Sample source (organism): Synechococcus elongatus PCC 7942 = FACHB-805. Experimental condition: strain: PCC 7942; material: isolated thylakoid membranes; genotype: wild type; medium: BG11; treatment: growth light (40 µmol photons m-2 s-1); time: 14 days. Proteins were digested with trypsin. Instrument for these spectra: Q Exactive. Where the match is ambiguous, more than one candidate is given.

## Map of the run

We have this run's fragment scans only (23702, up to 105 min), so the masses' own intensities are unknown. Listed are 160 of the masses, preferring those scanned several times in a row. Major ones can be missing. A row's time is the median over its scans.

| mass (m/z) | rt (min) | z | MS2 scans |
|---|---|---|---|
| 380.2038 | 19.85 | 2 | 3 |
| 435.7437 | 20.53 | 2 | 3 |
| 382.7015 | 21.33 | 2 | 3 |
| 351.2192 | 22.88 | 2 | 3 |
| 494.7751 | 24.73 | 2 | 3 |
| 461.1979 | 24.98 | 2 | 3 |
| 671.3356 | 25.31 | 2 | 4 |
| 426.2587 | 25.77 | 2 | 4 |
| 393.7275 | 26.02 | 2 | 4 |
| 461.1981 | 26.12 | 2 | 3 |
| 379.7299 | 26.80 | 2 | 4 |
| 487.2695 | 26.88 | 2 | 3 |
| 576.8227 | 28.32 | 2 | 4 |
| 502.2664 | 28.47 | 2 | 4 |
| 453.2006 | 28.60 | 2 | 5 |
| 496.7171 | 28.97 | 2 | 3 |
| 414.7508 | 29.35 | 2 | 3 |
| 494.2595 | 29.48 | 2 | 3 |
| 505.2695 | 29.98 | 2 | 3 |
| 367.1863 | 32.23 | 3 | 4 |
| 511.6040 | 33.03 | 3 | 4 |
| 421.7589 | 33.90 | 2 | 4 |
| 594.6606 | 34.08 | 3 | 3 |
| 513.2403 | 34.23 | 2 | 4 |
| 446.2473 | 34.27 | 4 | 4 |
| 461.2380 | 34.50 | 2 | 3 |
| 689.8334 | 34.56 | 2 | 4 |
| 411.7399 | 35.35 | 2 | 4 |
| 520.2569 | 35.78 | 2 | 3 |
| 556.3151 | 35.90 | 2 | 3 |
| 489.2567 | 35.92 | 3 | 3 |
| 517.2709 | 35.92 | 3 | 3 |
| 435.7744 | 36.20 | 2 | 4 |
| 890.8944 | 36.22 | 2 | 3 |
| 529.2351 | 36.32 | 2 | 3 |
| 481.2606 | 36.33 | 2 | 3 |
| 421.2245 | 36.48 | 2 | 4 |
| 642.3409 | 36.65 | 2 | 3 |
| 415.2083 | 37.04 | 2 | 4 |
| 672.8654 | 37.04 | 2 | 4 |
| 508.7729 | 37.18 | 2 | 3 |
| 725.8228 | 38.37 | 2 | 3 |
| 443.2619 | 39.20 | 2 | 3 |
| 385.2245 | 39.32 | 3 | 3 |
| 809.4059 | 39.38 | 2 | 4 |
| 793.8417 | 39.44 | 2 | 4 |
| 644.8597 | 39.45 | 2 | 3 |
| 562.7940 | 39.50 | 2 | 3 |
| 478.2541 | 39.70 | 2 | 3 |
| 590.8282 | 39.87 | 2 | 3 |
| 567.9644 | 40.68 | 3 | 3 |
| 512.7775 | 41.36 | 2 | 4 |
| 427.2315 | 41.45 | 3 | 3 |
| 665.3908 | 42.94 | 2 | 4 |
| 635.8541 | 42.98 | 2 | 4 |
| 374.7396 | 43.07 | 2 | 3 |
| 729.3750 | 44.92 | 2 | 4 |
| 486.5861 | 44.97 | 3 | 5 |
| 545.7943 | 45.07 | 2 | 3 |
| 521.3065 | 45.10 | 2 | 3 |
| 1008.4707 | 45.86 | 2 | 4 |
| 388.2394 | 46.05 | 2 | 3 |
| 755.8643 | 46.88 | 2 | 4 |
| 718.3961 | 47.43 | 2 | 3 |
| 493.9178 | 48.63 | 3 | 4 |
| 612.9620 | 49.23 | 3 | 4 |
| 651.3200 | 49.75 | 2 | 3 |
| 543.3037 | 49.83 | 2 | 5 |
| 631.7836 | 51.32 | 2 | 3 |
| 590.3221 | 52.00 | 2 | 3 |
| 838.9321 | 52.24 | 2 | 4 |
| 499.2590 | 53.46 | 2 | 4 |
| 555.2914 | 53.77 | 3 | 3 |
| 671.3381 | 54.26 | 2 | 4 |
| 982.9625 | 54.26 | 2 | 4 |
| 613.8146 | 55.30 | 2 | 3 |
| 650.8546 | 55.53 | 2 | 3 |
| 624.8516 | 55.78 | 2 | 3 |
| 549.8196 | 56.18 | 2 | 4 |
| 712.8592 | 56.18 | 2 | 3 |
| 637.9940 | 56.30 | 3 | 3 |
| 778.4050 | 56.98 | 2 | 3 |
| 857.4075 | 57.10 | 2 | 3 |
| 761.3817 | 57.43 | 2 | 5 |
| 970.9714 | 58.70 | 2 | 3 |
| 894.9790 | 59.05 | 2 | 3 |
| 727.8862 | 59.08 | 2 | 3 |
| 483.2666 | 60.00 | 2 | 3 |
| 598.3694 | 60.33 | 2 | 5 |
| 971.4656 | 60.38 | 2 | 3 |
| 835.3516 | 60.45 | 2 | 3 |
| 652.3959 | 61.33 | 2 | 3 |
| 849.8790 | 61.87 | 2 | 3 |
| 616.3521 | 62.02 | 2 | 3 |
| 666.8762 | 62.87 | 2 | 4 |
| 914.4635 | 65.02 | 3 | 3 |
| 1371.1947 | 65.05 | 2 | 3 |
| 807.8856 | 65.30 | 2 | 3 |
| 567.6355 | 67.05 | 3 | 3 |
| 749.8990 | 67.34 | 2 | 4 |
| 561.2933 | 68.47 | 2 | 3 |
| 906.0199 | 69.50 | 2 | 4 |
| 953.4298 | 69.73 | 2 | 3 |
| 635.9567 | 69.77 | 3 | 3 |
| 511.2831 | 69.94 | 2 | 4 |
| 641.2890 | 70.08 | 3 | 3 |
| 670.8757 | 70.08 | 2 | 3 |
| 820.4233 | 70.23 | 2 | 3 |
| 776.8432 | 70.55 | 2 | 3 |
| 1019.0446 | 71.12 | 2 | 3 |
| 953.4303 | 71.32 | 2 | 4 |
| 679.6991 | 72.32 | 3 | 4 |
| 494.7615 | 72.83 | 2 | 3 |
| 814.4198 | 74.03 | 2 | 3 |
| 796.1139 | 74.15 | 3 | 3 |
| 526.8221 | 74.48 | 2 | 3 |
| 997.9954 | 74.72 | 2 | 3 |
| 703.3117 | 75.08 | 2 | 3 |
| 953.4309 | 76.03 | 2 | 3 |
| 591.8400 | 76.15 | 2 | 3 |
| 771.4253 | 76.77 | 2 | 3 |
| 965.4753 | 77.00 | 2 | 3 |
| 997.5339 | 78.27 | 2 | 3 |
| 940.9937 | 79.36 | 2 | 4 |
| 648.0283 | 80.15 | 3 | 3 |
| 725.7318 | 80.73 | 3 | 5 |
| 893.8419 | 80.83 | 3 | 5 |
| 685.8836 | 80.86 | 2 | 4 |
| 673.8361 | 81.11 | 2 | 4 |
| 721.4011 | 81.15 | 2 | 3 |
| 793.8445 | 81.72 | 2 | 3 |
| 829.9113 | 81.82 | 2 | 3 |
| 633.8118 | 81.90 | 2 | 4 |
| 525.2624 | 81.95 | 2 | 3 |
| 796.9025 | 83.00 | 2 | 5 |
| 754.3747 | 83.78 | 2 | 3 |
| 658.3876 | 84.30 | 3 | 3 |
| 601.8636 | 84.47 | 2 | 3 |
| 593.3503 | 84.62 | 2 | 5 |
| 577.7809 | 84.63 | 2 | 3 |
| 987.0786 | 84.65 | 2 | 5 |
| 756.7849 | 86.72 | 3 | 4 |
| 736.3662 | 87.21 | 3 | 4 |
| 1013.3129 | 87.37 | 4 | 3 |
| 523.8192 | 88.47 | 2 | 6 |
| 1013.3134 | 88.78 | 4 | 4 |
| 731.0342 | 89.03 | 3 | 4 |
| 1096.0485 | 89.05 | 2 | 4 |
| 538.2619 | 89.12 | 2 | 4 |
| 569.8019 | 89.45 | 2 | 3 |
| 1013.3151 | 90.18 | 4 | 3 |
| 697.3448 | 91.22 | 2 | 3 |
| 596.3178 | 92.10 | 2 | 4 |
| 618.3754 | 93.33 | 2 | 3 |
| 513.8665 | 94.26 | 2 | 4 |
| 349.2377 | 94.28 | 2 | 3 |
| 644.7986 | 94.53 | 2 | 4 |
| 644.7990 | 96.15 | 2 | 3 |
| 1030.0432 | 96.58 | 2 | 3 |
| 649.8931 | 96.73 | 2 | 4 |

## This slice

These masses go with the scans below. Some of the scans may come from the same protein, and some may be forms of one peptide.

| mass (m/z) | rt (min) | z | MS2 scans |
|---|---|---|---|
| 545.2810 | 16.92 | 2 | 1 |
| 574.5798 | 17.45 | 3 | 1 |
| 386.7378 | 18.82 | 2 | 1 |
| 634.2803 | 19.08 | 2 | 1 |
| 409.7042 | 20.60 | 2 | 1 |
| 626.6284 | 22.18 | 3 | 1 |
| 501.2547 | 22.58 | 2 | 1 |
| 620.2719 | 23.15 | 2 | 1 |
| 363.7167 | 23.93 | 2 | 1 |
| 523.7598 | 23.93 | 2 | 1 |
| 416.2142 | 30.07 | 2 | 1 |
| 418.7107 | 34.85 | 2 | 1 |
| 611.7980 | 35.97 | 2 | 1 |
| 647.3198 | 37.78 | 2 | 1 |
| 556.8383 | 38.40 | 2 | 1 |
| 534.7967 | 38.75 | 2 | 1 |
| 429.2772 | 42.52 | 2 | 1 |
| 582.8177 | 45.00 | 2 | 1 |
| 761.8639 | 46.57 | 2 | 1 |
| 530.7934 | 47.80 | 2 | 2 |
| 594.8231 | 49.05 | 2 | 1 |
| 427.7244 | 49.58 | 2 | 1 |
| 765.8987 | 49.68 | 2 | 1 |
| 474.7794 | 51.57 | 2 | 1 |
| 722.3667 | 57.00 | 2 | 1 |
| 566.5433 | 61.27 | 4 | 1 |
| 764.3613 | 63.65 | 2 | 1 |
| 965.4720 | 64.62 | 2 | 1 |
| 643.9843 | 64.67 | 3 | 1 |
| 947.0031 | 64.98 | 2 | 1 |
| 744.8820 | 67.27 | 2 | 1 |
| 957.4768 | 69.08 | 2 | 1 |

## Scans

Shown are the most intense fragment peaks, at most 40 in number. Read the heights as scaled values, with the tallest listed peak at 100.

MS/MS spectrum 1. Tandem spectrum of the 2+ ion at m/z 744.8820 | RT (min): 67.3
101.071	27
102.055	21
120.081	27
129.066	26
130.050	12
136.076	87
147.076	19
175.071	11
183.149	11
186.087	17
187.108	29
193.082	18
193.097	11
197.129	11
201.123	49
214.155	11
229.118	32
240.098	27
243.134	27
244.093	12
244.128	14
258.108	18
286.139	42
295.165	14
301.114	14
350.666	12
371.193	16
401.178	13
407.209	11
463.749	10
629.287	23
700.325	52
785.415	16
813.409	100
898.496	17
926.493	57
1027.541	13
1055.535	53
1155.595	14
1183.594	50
Assignments:
193.082 → y_2 +SS
401.178 → b_3 +RED
629.287 → b_5 +VE
700.325 → b_6 +A
350.666 → b_6(2+)
813.409 → b_7 +L
407.209 → b_7(2+)
926.493 → b_8 +L
463.749 → b_8(2+)
1055.535 → b_9 +E
1183.594 → b_10 +Q
175.071 → y_2-18
785.415 → a_7
898.496 → a_8
1027.541 → a_9
1155.595 → a_10
371.193 → int(LEQ)
101.071 → immonium Q
102.055 → immonium E
Candidates:
1) REDVEALLEQISS | 0.99

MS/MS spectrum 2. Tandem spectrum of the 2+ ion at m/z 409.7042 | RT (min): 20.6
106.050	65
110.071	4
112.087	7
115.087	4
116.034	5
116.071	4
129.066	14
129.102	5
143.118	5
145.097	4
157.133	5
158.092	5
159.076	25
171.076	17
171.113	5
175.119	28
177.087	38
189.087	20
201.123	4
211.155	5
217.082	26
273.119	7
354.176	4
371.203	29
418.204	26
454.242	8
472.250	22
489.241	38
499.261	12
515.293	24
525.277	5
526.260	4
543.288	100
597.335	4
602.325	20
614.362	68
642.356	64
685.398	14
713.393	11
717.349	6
Assignments:
175.119 → y_1 +R
418.204 → y_3 +NE
489.241 → y_4 +A
602.325 → y_5 +I
217.082 → b_2 +ES
158.092 → y_1-17
189.087 → a_2
112.087 → immonium R-17
Candidates:
1) ESIANER | 0.95

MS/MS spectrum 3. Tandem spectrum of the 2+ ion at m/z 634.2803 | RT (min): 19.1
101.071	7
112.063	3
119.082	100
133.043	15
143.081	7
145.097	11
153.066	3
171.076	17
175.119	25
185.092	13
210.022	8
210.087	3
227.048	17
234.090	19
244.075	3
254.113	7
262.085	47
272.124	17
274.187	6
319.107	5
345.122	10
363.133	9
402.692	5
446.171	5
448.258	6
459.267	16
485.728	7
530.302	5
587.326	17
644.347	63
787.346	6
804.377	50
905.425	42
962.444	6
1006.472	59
Assignments:
175.119 → y_1 +R
274.187 → y_2 +V
459.267 → y_4 +GQ
530.302 → y_5 +A
587.326 → y_6 +G
644.347 → y_7 +G
804.377 → y_8 +C(cam)
402.692 → y_8(2+)
905.425 → y_9 +T
1006.472 → y_10 +T
262.085 → b_2 +TC(cam)
363.133 → b_3 +T
787.346 → y_8-17
244.075 → b_2-18
345.122 → b_3-18
446.171 → b_4-18
234.090 → a_2
319.107 → int(TC(cam)G)
101.071 → immonium Q
133.043 → immonium C(cam)
Candidates:
1) TC(cam)TTC(cam)GGAGQVR | 0.99

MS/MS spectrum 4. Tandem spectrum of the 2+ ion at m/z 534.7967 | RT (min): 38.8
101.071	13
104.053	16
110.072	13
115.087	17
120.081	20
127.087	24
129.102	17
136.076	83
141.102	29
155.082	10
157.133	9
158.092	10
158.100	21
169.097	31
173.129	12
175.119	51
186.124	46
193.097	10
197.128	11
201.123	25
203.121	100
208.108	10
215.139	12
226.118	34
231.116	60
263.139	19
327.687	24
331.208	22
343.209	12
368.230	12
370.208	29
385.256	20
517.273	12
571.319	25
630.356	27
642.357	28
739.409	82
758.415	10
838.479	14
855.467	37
Assignments:
175.119 → y_1 +R
331.208 → y_3 +VG
517.273 → y_5 +AD
630.356 → y_6 +L
758.415 → y_7 +Q
855.467 → y_8 +P
158.092 → y_1-17
186.124 → a_2
101.071 → immonium Q
Candidates:
1) NVPQLADVGR | 0.85

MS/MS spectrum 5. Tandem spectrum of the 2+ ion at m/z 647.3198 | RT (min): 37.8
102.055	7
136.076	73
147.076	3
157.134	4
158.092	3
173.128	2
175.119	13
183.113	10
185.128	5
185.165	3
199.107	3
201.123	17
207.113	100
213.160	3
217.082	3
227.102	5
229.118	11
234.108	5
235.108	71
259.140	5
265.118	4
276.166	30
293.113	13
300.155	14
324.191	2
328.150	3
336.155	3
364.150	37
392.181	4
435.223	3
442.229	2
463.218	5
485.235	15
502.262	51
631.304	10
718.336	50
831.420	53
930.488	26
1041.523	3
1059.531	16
Assignments:
175.119 → y_1 +R
276.166 → y_2 +T
502.262 → y_4 +PE
631.304 → y_5 +E
718.336 → y_6 +S
831.420 → y_7 +L
930.488 → y_8 +V
1059.531 → y_9 +E
235.108 → b_2 +AY
364.150 → b_3 +E
463.218 → b_4 +V
158.092 → y_1-17
259.140 → y_2-17
485.235 → y_4-17
1041.523 → y_9-18
207.113 → a_2
336.155 → a_3
435.223 → a_4
173.128 → int(LS-28)
183.113 → int(LS-18)
185.165 → int(VL-28)
199.107 → int(EP-28)
201.123 → int(LS)
213.160 → int(VL)
217.082 → int(SE)
227.102 → int(EP)
229.118 → int(EV)
265.118 → int(YE-28)
293.113 → int(YE)
328.150 → int(PET)
392.181 → int(YEV)
102.055 → immonium E
136.076 → immonium Y
Candidates:
1) AYEVLSEPETR | 0.99

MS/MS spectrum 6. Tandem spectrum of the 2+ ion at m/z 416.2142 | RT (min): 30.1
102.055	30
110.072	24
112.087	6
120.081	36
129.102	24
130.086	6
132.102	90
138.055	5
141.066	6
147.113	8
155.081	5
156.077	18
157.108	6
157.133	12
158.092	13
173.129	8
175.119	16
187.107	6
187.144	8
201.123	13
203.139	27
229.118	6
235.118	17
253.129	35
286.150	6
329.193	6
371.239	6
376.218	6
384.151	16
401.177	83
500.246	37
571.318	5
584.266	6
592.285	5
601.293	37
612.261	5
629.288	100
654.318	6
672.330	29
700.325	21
Against scan 1, this peptide measures about 657.34 Da lighter. The peaks in common include scan 1's b_3, b_5 and b_6.
Assignments:
132.102 → y_1 +L
203.139 → y_2 +A
286.150 → b_2 +RE
401.177 → b_3 +D
500.246 → b_4 +V
629.288 → b_5 +E
700.325 → b_6 +A
384.151 → b_3-17
612.261 → b_5-17
601.293 → a_5
672.330 → a_6
201.123 → int(VE-28)
229.118 → int(VE)
102.055 → immonium E
112.087 → immonium R-17
Candidates:
1) REDVEAL | 0.98

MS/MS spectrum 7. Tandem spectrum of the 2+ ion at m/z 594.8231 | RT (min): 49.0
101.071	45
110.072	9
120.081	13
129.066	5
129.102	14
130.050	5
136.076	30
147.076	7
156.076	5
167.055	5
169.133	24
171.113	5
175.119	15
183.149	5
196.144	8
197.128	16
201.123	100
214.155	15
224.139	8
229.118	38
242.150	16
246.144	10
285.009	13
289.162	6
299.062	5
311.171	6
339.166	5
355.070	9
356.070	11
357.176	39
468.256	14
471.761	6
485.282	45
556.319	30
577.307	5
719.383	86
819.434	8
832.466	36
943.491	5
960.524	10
Assignments:
175.119 → y_1 +R
289.162 → y_3 +GG
485.282 → y_5 +PV
556.319 → y_6 +A
719.383 → y_7 +Y
832.466 → y_8 +I
960.524 → y_9 +Q
229.118 → b_2 +DI
357.176 → b_3 +Q
468.256 → y_5-17
943.491 → y_9-17
339.166 → b_3-18
201.123 → a_2
169.133 → int(PV-28)
197.128 → int(PV)
214.155 → int(IQ-28)
242.150 → int(IQ)
311.171 → int(PVGG)
101.071 → immonium Q
136.076 → immonium Y
Candidates:
1) DIQIYAPVGGR | 0.99

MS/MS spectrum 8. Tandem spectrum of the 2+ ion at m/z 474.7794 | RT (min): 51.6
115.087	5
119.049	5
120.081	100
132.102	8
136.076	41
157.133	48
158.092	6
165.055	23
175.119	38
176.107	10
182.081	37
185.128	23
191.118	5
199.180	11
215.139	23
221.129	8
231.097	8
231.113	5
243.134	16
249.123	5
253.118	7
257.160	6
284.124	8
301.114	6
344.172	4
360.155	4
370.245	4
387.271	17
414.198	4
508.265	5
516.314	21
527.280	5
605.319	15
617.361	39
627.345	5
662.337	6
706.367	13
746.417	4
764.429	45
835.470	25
Assignments:
175.119 → y_1 +R
387.271 → y_3 +LV
516.314 → y_4 +E
617.361 → y_5 +T
764.429 → y_6 +F
835.470 → y_7 +A
185.128 → b_2 +LA
158.092 → y_1-17
257.160 → y_2-17
370.245 → y_3-17
746.417 → y_6-18
157.133 → a_2
215.139 → int(EL-28)
221.129 → int(FT-28)
231.097 → int(TE)
231.113 → int(FT-18)
243.134 → int(EL)
249.123 → int(FT)
120.081 → immonium F
Candidates:
1) LAFTELVR | 0.99

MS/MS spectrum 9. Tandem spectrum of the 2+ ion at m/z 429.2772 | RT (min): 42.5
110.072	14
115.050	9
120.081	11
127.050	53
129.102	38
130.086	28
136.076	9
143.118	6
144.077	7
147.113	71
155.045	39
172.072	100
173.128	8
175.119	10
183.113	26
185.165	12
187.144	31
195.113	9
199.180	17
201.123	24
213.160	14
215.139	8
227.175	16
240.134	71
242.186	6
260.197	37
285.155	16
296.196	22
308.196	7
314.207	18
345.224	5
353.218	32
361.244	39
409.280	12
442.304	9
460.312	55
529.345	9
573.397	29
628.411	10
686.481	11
Assignments:
147.113 → y_1 +K
260.197 → y_2 +I
361.244 → y_3 +T
460.312 → y_4 +V
573.397 → y_5 +L
686.481 → y_6 +L
172.072 → b_2 +GN
285.155 → b_3 +L
129.102 → y_1-18
130.086 → y_1-17
242.186 → y_2-18
442.304 → y_4-18
155.045 → b_2-17
144.077 → a_2
173.128 → int(VT-28)
183.113 → int(VT-18)
185.165 → int(LV-28)
187.144 → int(TI-28)
199.180 → int(LL-28)
201.123 → int(VT)
213.160 → int(LV)
215.139 → int(TI)
227.175 → int(LL)
296.196 → int(LVT-18)
314.207 → int(LVT)
Candidates:
1) GNLLVTIK | 0.99

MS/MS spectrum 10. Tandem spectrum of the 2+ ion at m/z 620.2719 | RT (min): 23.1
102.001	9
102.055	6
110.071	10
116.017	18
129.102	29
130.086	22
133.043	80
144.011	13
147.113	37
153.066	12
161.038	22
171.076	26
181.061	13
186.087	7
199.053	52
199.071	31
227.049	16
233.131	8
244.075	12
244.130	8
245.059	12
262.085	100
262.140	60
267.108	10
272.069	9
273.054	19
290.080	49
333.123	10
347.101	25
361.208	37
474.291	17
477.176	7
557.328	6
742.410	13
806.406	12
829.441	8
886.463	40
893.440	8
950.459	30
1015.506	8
Assignments:
147.113 → y_1 +K
262.140 → y_2 +D
361.208 → y_3 +V
474.291 → y_4 +I
806.406 → y_7 +GQM(ox)
893.440 → y_8 +S
950.459 → y_9 +G
290.080 → b_2 +C(cam)E
347.101 → b_3 +G
129.102 → y_1-18
130.086 → y_1-17
244.130 → y_2-18
557.328 → y_5-64
742.410 → y_7-64
829.441 → y_8-64
886.463 → y_9-64
1015.506 → y_10-64
272.069 → b_2-18
133.043 → a_1
262.085 → a_2
186.087 → int(GQ)
333.123 → int(GQM(ox))
102.055 → immonium E
Candidates:
1) C(cam)EGSGQM(ox)IVDK | 0.99

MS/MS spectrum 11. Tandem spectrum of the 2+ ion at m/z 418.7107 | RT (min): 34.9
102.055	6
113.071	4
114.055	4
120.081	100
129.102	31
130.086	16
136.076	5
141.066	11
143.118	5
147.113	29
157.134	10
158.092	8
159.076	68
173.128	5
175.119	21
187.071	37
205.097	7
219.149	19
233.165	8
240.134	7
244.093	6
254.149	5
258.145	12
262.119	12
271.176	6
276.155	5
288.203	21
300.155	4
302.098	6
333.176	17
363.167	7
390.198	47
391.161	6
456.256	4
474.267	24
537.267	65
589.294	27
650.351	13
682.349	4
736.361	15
Assignments:
147.113 → y_1 +K
276.155 → y_2 +E
333.176 → y_3 +G
390.198 → y_4 +G
537.267 → y_5 +F
650.351 → y_6 +I
187.071 → b_2 +DA
300.155 → b_3 +I
129.102 → y_1-18
130.086 → y_1-17
258.145 → y_2-18
159.076 → a_2
205.097 → int(FG)
244.093 → int(GGE)
262.119 → int(FGG)
391.161 → int(FGGE)
102.055 → immonium E
120.081 → immonium F
Candidates:
1) DAIFGGEK | 0.98

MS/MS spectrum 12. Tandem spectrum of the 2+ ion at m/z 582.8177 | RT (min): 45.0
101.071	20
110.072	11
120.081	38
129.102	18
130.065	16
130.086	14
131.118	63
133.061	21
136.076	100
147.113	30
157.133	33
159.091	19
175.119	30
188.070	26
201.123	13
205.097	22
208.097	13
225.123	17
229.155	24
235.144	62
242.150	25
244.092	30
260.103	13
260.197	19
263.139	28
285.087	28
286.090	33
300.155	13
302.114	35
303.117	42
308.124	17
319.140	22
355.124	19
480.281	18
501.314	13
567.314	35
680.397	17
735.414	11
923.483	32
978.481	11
Assignments:
147.113 → y_1 +K
260.197 → y_2 +L
480.281 → y_4 +GY
567.314 → y_5 +S
680.397 → y_6 +L
923.483 → y_8 +DQ
242.150 → b_2 +LQ
129.102 → y_1-18
130.086 → y_1-17
225.123 → b_2-17
308.124 → int(SGY)
101.071 → immonium Q
136.076 → immonium Y
Candidates:
1) LQDQLSGYLK | 0.99

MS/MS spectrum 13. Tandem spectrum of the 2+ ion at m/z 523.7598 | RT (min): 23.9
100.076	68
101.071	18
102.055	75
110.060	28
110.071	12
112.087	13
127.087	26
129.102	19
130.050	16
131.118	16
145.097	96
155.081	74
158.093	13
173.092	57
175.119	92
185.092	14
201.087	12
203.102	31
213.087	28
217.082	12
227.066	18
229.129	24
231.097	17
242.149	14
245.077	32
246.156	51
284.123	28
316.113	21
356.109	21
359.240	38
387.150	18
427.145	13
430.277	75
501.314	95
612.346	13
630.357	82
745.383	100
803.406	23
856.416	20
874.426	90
Assignments:
175.119 → y_1 +R
246.156 → y_2 +A
359.240 → y_3 +I
430.277 → y_4 +A
501.314 → y_5 +A
630.357 → y_6 +E
745.383 → y_7 +D
874.426 → y_8 +E
173.092 → b_2 +AT
158.093 → y_1-17
229.129 → y_2-17
612.346 → y_6-18
856.416 → y_8-18
155.081 → b_2-18
284.123 → b_3-18
145.097 → a_2
201.087 → int(EA)
203.102 → int(TE-28)
213.087 → int(TE-18)
217.082 → int(ED-28)
227.066 → int(ED-18)
231.097 → int(TE)
245.077 → int(ED)
316.113 → int(DEA)
387.150 → int(DEAA)
102.055 → immonium E
112.087 → immonium R-17
Candidates:
1) ATEDEAAIAR | 0.99

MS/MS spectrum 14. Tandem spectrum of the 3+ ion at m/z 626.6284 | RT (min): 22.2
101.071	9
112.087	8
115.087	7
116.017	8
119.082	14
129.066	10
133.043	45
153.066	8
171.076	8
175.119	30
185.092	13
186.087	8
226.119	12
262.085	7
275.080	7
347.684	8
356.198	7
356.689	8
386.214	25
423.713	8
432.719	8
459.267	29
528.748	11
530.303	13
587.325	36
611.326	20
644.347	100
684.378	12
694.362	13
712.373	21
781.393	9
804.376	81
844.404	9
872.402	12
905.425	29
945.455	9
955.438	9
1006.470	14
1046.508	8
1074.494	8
Against scan 3, this peptide measures about 610.32 Da heavier. Shared peaks include scan 3's y_1, y_4, y_5, y_6, y_7, y_8, y_9 and y_10. Shifted by that mass: that scan's b_2 to 872.402 (b_8 here).
Assignments:
175.119 → y_1 +R
459.267 → y_4 +GQV
530.303 → y_5 +A
587.325 → y_6 +G
644.347 → y_7 +G
804.376 → y_8 +C(cam)
905.425 → y_9 +T
1006.470 → y_10 +T
129.066 → b_2 +AG
386.214 → b_4 +TR
611.326 → b_6 +PQ
712.373 → b_7 +T
356.689 → b_7(2+)
872.402 → b_8 +C(cam)
1074.494 → b_10 +TT
694.362 → b_7-18
347.684 → b_7-18(2+)
955.438 → b_9-18
528.748 → b_10-18(2+)
101.071 → a_2
684.378 → a_7
844.404 → a_8
1046.508 → a_10
186.087 → int(GQ)
226.119 → int(PQ)
262.085 → int(TC(cam))
275.080 → int(C(cam)GG)
112.087 → immonium R-17
133.043 → immonium C(cam)
Candidates:
1) AGTRPQTC(cam)TTC(cam)GGAGQVR | 0.99

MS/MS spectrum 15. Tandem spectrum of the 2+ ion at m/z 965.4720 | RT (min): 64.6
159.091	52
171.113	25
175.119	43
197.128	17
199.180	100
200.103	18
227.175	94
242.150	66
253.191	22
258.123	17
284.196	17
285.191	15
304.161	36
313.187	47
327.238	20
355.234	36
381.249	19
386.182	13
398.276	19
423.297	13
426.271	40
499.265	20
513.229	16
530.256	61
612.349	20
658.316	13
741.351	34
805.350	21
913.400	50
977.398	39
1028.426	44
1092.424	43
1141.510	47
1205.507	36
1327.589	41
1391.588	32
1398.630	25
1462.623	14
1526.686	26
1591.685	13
Assignments:
175.119 → y_1 +R
304.161 → y_2 +E
530.256 → y_4 +PE
658.316 → y_5 +Q
805.350 → y_6 +M(ox)
977.398 → y_8 +GD
1092.424 → y_9 +D
1205.507 → y_10 +L
1391.588 → y_11 +W
1462.623 → y_12 +A
227.175 → b_2 +LL
513.229 → y_4-17
741.351 → y_6-64
913.400 → y_8-64
1028.426 → y_9-64
1141.510 → y_10-64
1327.589 → y_11-64
1398.630 → y_12-64
1526.686 → y_14-64
199.180 → a_2
171.113 → int(IG)
200.103 → int(GAA)
242.150 → int(IGA)
258.123 → int(AW)
284.196 → int(LIG)
313.187 → int(IGAA)
355.234 → int(LIGA)
386.182 → int(GAAW)
159.091 → immonium W
Candidates:
1) LLIGAAWLDGDM(ox)QPEER | 0.99

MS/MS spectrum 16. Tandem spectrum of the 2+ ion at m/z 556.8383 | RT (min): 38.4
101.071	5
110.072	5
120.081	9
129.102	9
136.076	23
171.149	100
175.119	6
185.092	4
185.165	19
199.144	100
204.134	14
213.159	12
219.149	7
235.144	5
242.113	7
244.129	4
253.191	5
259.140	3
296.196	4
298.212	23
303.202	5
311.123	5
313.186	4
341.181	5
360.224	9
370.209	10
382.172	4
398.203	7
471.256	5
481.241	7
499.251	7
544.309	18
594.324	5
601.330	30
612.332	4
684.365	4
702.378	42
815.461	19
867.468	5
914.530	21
Assignments:
204.134 → y_2 +GK
303.202 → y_3 +V
360.224 → y_4 +G
544.309 → y_6 +PS
601.330 → y_7 +G
702.378 → y_8 +T
815.461 → y_9 +L
914.530 → y_10 +V
199.144 → b_2 +VV
298.212 → b_3 +V
129.102 → y_1-18
684.365 → y_8-18
171.149 → a_2
185.092 → int(PS)
185.165 → int(VL-28)
213.159 → int(VL)
242.113 → int(GPS)
244.129 → int(SGV)
341.181 → int(PSGV)
398.203 → int(PSGVG)
Candidates:
1) VVVLTGPSGVGK | 0.99

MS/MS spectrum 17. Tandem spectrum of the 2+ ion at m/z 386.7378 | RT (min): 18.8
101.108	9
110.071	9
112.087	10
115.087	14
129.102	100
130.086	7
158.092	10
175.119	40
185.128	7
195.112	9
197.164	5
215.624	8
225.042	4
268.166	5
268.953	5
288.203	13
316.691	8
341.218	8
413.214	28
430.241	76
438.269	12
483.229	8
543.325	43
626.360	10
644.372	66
Assignments:
175.119 → y_1 +R
430.241 → y_4 +PSA
215.624 → y_4(2+)
543.325 → y_5 +L
644.372 → y_6 +T
158.092 → y_1-17
413.214 → y_4-17
626.360 → y_6-18
101.108 → a_1
112.087 → immonium R-17
Candidates:
1) KTLPSAR | 0.85

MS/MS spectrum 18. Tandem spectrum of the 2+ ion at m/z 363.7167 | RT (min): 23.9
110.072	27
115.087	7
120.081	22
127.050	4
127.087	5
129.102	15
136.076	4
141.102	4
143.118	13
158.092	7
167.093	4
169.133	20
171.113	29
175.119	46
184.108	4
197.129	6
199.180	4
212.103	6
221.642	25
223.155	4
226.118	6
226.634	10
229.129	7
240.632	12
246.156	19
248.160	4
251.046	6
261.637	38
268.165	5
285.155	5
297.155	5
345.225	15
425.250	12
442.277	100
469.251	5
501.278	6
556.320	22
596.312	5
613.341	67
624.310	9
Assignments:
175.119 → y_1 +R
246.156 → y_2 +A
345.225 → y_3 +V
442.277 → y_4 +P
221.642 → y_4(2+)
556.320 → y_5 +N
613.341 → y_6 +G
171.113 → b_2 +LG
285.155 → b_3 +N
158.092 → y_1-17
229.129 → y_2-17
425.250 → y_4-17
596.312 → y_6-17
143.118 → a_2
169.133 → int(PV-28)
184.108 → int(NP-28)
197.129 → int(PV)
212.103 → int(NP)
268.165 → int(PVA)
Candidates:
1) LGNPVAR | 0.99

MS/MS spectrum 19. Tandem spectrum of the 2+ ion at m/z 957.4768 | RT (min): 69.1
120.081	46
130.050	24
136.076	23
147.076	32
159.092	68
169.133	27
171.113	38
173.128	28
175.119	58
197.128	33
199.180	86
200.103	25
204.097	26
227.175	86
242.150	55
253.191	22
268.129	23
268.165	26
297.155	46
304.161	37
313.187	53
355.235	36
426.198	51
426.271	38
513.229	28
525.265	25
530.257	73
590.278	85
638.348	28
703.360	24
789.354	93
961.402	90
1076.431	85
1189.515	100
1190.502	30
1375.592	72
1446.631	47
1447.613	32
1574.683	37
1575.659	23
Against scan 15, the neutral mass is about 15.99 Da lighter. The peaks in common include that scan's b_2, y_1, y_2 and y_4. Shifted by that mass: that scan's y_6 to 789.354, y_8 to 961.402, y_9 to 1076.431, y_10 to 1189.515, y_11 to 1375.592.
Assignments:
175.119 → y_1 +R
304.161 → y_2 +E
530.257 → y_4 +PE
789.354 → y_6 +MQ
961.402 → y_8 +GD
1076.431 → y_9 +D
1189.515 → y_10 +L
1375.592 → y_11 +W
1446.631 → y_12 +A
1574.683 → y_14 +GA
227.175 → b_2 +LL
513.229 → y_4-17
199.180 → a_2
171.113 → int(IG)
200.103 → int(GAA)
242.150 → int(IGA)
313.187 → int(IGAA)
355.235 → int(LIGA)
159.092 → immonium W
Candidates:
1) LLIGAAWLDGDMQPEER | 0.99

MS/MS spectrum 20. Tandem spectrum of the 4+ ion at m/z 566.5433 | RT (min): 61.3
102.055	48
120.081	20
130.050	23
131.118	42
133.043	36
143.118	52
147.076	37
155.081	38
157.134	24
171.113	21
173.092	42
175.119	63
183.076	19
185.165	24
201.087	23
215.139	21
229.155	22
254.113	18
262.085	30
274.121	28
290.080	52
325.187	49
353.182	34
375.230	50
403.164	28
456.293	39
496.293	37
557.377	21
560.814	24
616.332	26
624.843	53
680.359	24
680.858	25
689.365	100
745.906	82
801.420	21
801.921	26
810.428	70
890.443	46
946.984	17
Assignments:
175.119 → y_1 +R
456.293 → y_4 +PAL
375.230 → y_6(2+) +HR
496.293 → y_8(2+) +LE
560.814 → y_9(2+) +E
624.843 → y_10(2+) +Q
689.365 → y_11(2+) +E
745.906 → y_12(2+) +I
810.428 → y_13(2+) +E
890.443 → y_14(2+) +C(cam)
946.984 → y_15(2+) +L
201.087 → b_2 +EA
616.332 → y_10-17(2+)
680.359 → y_11-18(2+)
680.858 → y_11-17(2+)
801.420 → y_13-18(2+)
801.921 → y_13-17(2+)
183.076 → b_2-18
254.113 → b_3-18
353.182 → b_4-18
102.055 → a_1
173.092 → a_2
143.118 → int(AV-28)
171.113 → int(AV)
262.085 → int(C(cam)E-28)
274.121 → int(LC(cam))
290.080 → int(C(cam)E)
403.164 → int(LC(cam)E)
133.043 → immonium C(cam)
Candidates:
1) EAAVLC(cam)EIEQELEHRPALR | 0.99

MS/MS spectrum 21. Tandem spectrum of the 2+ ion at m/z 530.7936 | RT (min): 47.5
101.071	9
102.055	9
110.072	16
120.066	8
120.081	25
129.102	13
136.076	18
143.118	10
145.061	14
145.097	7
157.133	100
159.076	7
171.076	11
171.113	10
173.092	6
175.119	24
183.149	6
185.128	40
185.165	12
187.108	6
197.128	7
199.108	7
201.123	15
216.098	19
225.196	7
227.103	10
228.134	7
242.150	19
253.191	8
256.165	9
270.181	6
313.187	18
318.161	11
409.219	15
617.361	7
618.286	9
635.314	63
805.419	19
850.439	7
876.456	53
Assignments:
175.119 → y_1 +R
409.219 → y_3 +SF
635.314 → y_5 +PE
318.161 → y_5(2+)
805.419 → y_7 +GL
876.456 → y_8 +A
185.128 → b_2 +AI
256.165 → b_3 +A
313.187 → b_4 +G
618.286 → y_5-17
157.133 → a_2
143.118 → int(GL-28)
171.113 → int(GL)
199.108 → int(PE-28)
227.103 → int(PE)
242.150 → int(IAG)
102.055 → immonium E
120.081 → immonium F
Candidates:
1) AIAGLPESFR | 0.99

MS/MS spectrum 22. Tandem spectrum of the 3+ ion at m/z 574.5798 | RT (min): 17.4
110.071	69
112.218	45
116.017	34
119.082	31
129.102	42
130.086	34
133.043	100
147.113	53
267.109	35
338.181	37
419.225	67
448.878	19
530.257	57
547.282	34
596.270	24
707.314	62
Assignments:
147.113 → y_1 +K
419.225 → y_5
547.282 → y_6 +Q
707.314 → y_7 +C(cam)
338.181 → b_3 +VTH
596.270 → b_5 +EE
129.102 → y_1-18
130.086 → y_1-17
530.257 → y_6-17
267.109 → int(HE)
110.071 → immonium H
133.043 → immonium C(cam)
Candidates:
1) VTHEETC(cam)GTC(cam)QGSGAK | 0.90

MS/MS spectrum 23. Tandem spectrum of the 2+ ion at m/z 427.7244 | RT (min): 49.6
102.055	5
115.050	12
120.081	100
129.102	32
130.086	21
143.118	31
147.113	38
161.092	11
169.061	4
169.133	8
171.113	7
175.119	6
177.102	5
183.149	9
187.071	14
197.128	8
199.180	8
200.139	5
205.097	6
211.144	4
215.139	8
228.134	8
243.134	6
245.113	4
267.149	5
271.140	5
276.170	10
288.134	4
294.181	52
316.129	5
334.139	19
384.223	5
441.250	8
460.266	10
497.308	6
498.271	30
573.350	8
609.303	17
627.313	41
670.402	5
Assignments:
147.113 → y_1 +K
294.181 → y_2 +F
441.250 → y_3 +F
498.271 → y_4 +G
627.313 → y_5 +E
115.050 → b_2 +GG
228.134 → b_3 +I
129.102 → y_1-18
130.086 → y_1-17
276.170 → y_2-18
609.303 → y_5-18
200.139 → a_3
143.118 → int(GI-28)
169.061 → int(EG-18)
171.113 → int(GI)
177.102 → int(GF-28)
187.071 → int(EG)
205.097 → int(GF)
215.139 → int(IE-28)
243.134 → int(IE)
316.129 → int(EGF-18)
334.139 → int(EGF)
102.055 → immonium E
120.081 → immonium F
Candidates:
1) GGIEGFFK | 0.99

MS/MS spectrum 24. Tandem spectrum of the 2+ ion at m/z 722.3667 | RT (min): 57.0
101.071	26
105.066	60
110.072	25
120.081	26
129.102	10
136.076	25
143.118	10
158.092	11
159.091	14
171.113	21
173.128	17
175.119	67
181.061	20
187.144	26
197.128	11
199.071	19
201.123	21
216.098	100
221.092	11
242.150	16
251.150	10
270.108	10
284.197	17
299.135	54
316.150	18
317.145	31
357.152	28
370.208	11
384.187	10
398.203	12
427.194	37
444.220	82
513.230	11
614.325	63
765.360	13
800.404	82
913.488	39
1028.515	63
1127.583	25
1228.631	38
Assignments:
175.119 → y_1 +R
444.220 → y_4 +PGD
614.325 → y_6 +GL
800.404 → y_7 +W
913.488 → y_8 +I
1028.515 → y_9 +D
1127.583 → y_10 +V
1228.631 → y_11 +T
216.098 → b_2 +SQ
317.145 → b_3 +T
158.092 → y_1-17
427.194 → y_4-17
199.071 → b_2-17
299.135 → b_3-18
398.203 → b_4-18
513.230 → b_5-18
143.118 → int(GL-28)
171.113 → int(GL)
173.128 → int(TV-28)
201.123 → int(TV)
270.108 → int(PGD)
316.150 → int(TVD)
101.071 → immonium Q
159.091 → immonium W
Candidates:
1) SQTVDIWGLPGDR | 0.99

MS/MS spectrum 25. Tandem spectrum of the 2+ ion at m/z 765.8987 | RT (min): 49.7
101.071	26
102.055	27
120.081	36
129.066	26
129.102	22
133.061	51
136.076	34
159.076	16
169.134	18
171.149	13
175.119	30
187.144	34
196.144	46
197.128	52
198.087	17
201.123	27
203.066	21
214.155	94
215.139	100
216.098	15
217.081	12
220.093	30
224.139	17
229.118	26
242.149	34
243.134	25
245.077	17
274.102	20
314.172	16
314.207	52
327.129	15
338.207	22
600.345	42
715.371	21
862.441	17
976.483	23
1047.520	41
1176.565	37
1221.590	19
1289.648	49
Assignments:
175.119 → y_1 +R
600.345 → y_6
715.371 → y_7 +D
862.441 → y_8 +F
976.483 → y_9 +N
1047.520 → y_10 +A
1176.565 → y_11 +E
1289.648 → y_12 +L
242.149 → b_2 +QI
224.139 → b_2-18
338.207 → b_3-17
101.071 → a_1
214.155 → a_2
314.172 → int(LEA)
102.055 → immonium E
120.081 → immonium F
Candidates:
1) QILEANFDATGPVR | 0.99

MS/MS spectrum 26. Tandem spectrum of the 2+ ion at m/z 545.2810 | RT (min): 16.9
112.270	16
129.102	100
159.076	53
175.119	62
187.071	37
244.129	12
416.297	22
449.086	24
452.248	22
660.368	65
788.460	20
Assignments:
175.119 → y_1 +R
416.297 → y_3 +IK
660.368 → y_5 +DE
788.460 → y_6 +K
452.248 → y_7(2+) +D
187.071 → b_2 +DA
159.076 → a_2
244.129 → int(DK)
Candidates:
1) DADKDEIKR | 0.99

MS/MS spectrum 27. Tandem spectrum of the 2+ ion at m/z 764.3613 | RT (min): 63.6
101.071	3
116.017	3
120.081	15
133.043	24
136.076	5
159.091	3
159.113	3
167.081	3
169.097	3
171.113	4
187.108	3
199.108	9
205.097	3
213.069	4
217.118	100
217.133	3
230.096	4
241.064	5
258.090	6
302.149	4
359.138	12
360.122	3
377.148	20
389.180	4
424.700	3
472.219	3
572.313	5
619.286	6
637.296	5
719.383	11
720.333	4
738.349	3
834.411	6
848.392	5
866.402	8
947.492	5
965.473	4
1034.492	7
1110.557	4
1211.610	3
Assignments:
217.118 → y_2 +PT
377.148 → y_3 +C(cam)
199.108 → b_2 +TP
637.296 → b_6
738.349 → b_7 +T
866.402 → b_8 +Q
965.473 → b_9 +V
359.138 → y_3-18
472.219 → b_5-18
619.286 → b_6-18
720.333 → b_7-18
848.392 → b_8-18
1034.492 → b_10-18
171.113 → a_2
159.113 → int(VS-28)
169.097 → int(VS-18)
187.108 → int(VS)
205.097 → int(FG)
230.096 → int(C(cam)P-28)
258.090 → int(C(cam)P)
302.149 → int(PFG)
389.180 → int(PFGS)
101.071 → immonium Q
120.081 → immonium F
133.043 → immonium C(cam)
Candidates:
1) TPFGSFTQVSVC(cam)PT | 0.99

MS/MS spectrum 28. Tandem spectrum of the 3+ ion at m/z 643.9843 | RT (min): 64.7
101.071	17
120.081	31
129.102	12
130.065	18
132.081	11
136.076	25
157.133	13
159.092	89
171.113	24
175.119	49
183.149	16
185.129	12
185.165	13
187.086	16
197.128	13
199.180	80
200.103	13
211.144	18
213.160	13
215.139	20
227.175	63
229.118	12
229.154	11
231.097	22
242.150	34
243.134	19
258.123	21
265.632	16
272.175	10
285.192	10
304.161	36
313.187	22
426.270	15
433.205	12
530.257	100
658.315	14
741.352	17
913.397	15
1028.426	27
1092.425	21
Same neutral mass as scan 15, in a different charge state and at about the same time. The peaks in common include that scan's b_2, y_1, y_2, y_4, y_5 and y_9.
Assignments:
175.119 → y_1 +R
304.161 → y_2 +E
433.205 → y_3 +E
530.257 → y_4 +P
265.632 → y_4(2+)
658.315 → y_5 +Q
1092.425 → y_9
227.175 → b_2 +LL
741.352 → y_6-64
913.397 → y_8-64
1028.426 → y_9-64
199.180 → a_2
171.113 → int(IG)
200.103 → int(GAA)
229.118 → int(LD)
242.150 → int(IGA)
258.123 → int(AW)
313.187 → int(IGAA)
101.071 → immonium Q
159.092 → immonium W
Candidates:
1) LLIGAAWLDGDM(ox)QPEER | 0.90

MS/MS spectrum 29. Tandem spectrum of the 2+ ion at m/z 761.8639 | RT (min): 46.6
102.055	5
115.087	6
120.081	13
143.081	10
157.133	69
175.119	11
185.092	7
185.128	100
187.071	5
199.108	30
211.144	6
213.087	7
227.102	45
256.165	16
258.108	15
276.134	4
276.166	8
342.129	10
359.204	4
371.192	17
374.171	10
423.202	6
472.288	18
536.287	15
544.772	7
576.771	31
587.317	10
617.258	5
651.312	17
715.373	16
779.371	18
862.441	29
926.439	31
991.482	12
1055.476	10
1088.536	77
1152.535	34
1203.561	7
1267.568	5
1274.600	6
Assignments:
175.119 → y_1 +R
276.166 → y_2 +T
423.202 → y_3 +M(ox)
536.287 → y_4 +L
651.312 → y_5 +D
779.371 → y_6 +Q
926.439 → y_7 +F
1055.476 → y_8 +E
1152.535 → y_9 +P
576.771 → y_9(2+)
1267.568 → y_10 +D
185.128 → b_2 +LA
256.165 → b_3 +A
371.192 → b_4 +D
359.204 → y_3-64
472.288 → y_4-64
587.317 → y_5-64
715.373 → y_6-64
862.441 → y_7-64
991.482 → y_8-64
1088.536 → y_9-64
544.772 → y_9-64(2+)
1203.561 → y_10-64
1274.600 → y_11-64
157.133 → a_2
115.087 → int(AA-28)
143.081 → int(AA)
185.092 → int(DP-28)
187.071 → int(AD)
199.108 → int(PE-28)
213.087 → int(DP)
227.102 → int(PE)
258.108 → int(AAD)
276.134 → int(FQ)
342.129 → int(DPE)
374.171 → int(PEF)
617.258 → int(PEFQD)
102.055 → immonium E
120.081 → immonium F
Candidates:
1) LAADPEFQDLM(ox)TR | 0.99

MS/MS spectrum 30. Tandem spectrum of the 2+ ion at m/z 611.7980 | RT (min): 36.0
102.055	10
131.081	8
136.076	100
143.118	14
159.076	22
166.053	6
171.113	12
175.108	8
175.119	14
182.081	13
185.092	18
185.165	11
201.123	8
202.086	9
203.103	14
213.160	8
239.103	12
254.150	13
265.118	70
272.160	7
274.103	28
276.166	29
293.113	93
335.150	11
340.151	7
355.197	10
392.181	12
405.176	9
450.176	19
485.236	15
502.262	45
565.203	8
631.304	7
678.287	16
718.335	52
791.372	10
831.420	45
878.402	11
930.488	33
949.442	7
Relative to scan 5, this peptide measures about 71.04 Da lighter. Shared peaks include that scan's y_1, y_2, y_4, y_5, y_6, y_7 and y_8. Shifted by that mass: scan 5's b_3 to 293.113 (b_2 here), b_4 to 392.181 (b_3 here).
Assignments:
175.119 → y_1 +R
276.166 → y_2 +T
502.262 → y_4 +PE
631.304 → y_5 +E
718.335 → y_6 +S
831.420 → y_7 +L
930.488 → y_8 +V
293.113 → b_2 +YE
392.181 → b_3 +V
485.236 → y_4-17
265.118 → a_2
185.165 → int(VL-28)
201.123 → int(LS)
213.160 → int(VL)
102.055 → immonium E
136.076 → immonium Y
Candidates:
1) YEVLSEPETR | 0.90

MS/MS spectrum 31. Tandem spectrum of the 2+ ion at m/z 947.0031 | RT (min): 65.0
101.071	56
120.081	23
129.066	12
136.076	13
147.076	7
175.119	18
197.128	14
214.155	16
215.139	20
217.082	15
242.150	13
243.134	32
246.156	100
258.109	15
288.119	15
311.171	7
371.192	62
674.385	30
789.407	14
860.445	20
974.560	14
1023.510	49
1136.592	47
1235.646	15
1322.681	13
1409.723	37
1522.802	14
Assignments:
175.119 → y_1 +R
246.156 → y_2 +A
674.385 → y_6
789.407 → y_7 +D
860.445 → y_8 +A
1023.510 → y_9 +Y
1136.592 → y_10 +I
1322.681 → y_12 +SV
1409.723 → y_13 +S
1522.802 → y_14 +I
243.134 → b_2 +LE
371.192 → b_3 +Q
215.139 → a_2
214.155 → int(QI-28)
242.150 → int(QI)
258.109 → int(EQ)
101.071 → immonium Q
136.076 → immonium Y
Candidates:
1) LEQISSVIYADSLIDAR | 0.99

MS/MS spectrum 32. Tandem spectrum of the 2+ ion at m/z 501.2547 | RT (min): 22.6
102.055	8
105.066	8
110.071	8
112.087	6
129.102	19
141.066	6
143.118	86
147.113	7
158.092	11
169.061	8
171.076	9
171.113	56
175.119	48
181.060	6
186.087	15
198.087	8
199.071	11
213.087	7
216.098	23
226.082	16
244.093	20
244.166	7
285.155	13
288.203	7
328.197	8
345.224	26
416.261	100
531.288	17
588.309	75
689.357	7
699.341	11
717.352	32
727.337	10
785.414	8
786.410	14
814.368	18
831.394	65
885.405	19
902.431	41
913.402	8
Assignments:
175.119 → y_1 +R
288.203 → y_2 +L
345.224 → y_3 +G
416.261 → y_4 +A
531.288 → y_5 +D
588.309 → y_6 +G
717.352 → y_7 +E
831.394 → y_8 +N
902.431 → y_9 +A
171.113 → b_2 +VA
285.155 → b_3 +N
158.092 → y_1-17
328.197 → y_3-17
699.341 → y_7-18
814.368 → y_8-17
885.405 → y_9-17
143.118 → a_2
186.087 → int(AN)
216.098 → int(NE-28)
226.082 → int(NE-18)
244.093 → int(NE)
102.055 → immonium E
112.087 → immonium R-17
Candidates:
1) VANEGDAGLR | 0.99

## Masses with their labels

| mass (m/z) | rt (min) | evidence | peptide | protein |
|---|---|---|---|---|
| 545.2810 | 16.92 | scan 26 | DADKDEIKR | dnaJ |
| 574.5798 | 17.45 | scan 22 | VTHEETC(cam)GTC(cam)QGSGAK | dnaJ |
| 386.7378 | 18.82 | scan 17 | KTLPSAR | gmk |
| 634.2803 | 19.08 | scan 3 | TC(cam)TTC(cam)GGAGQVR | dnaJ |
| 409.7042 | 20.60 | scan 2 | ESIANER | Elongator protein 3 (Q31Q38) |
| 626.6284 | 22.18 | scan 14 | AGTRPQTC(cam)TTC(cam)GGAGQVR | dnaJ |
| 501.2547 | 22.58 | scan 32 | VANEGDAGLR | dnaJ |
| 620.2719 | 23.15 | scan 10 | C(cam)EGSGQM(ox)IVDK | dnaJ |
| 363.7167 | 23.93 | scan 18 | LGNPVAR | dnaJ |
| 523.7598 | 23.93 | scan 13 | ATEDEAAIAR | gmk |
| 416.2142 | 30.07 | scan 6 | REDVEAL | Co-chaperone DjlA N-terminal domain-containing protein (Q31N33) |
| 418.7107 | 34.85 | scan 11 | DAIFGGEK | dnaJ |
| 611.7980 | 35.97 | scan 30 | YEVLSEPETR | dnaJ |
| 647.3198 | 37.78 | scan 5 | AYEVLSEPETR | dnaJ |
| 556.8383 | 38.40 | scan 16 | VVVLTGPSGVGK | gmk |
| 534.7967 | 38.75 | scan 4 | NVPQLADVGR | - |
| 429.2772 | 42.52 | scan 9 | GNLLVTIK | dnaJ |
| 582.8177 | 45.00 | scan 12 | LQDQLSGYLK | Sigma-24 (FecI-like) (Q31LW6) |
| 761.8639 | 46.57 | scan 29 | LAADPEFQDLM(ox)TR | Co-chaperone DjlA N-terminal domain-containing protein (Q31N33) |
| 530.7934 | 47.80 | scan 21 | AIAGLPESFR | Sigma-24 (FecI-like) (Q31LW6) |
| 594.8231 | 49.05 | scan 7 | DIQIYAPVGGR | Elongator protein 3 (Q31Q38) |
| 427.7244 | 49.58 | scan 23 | GGIEGFFK | dnaJ |
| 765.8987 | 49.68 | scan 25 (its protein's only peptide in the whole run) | QILEANFDATGPVR | DNA-binding domain-containing protein (Q31PM3) (rests on one peptide) |
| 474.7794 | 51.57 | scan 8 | LAFTELVR | Sigma-24 (FecI-like) (Q31LW6) |
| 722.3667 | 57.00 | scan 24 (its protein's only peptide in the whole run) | SQTVDIWGLPGDR | Uncharacterized protein (Q31QL6) (rests on one peptide) |
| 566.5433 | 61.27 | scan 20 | EAAVLC(cam)EIEQELEHRPALR | Co-chaperone DjlA N-terminal domain-containing protein (Q31N33) |
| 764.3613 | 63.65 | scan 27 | TPFGSFTQVSVC(cam)PT | dnaJ |
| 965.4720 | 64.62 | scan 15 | LLIGAAWLDGDM(ox)QPEER | Co-chaperone DjlA N-terminal domain-containing protein (Q31N33) |
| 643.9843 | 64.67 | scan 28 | LLIGAAWLDGDM(ox)QPEER | Co-chaperone DjlA N-terminal domain-containing protein (Q31N33) |
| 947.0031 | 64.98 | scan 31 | LEQISSVIYADSLIDAR | Co-chaperone DjlA N-terminal domain-containing protein (Q31N33) |
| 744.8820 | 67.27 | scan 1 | REDVEALLEQISS | Co-chaperone DjlA N-terminal domain-containing protein (Q31N33) |
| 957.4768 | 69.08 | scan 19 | LLIGAAWLDGDMQPEER | Co-chaperone DjlA N-terminal domain-containing protein (Q31N33) |

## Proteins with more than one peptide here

- Scans 1, 6, 15, 19, 20, 28, 29 and 31: 6 peptides of Co-chaperone DjlA N-terminal domain-containing protein (Synpcc7942_1506, Q31N33). These scans cover residues 17-33, 45-57 and 80-122 of its 138 residues.
- Scans 2 and 7: 2 peptides of Elongator protein 3 (Synpcc7942_0799, Q31Q38). These scans cover residues 73-83 and 184-190 of its 526 residues.
- Scans 3, 5, 9, 10, 11, 14, 18, 22, 23, 26, 27, 30 and 32: 13 peptides of Chaperone protein DnaJ (dnaJ, Q5N0G1). These scans cover residues 14-22, 51-61, 131-138, 142-175, 180-204, 236-245, 321-335 and 364-371 of its 376 residues.
- Scans 8, 12 and 21: 3 peptides of Sigma-24 (FecI-like) (Synpcc7942_1923, Q31LW6). These scans cover residues 43-50, 160-169 and 207-216 of its 218 residues.
- Scans 13, 16 and 17: 3 peptides of Guanylate kinase (gmk, Q8KPQ7). These scans cover residues 6-17, 111-117 and 137-146 of its 183 residues.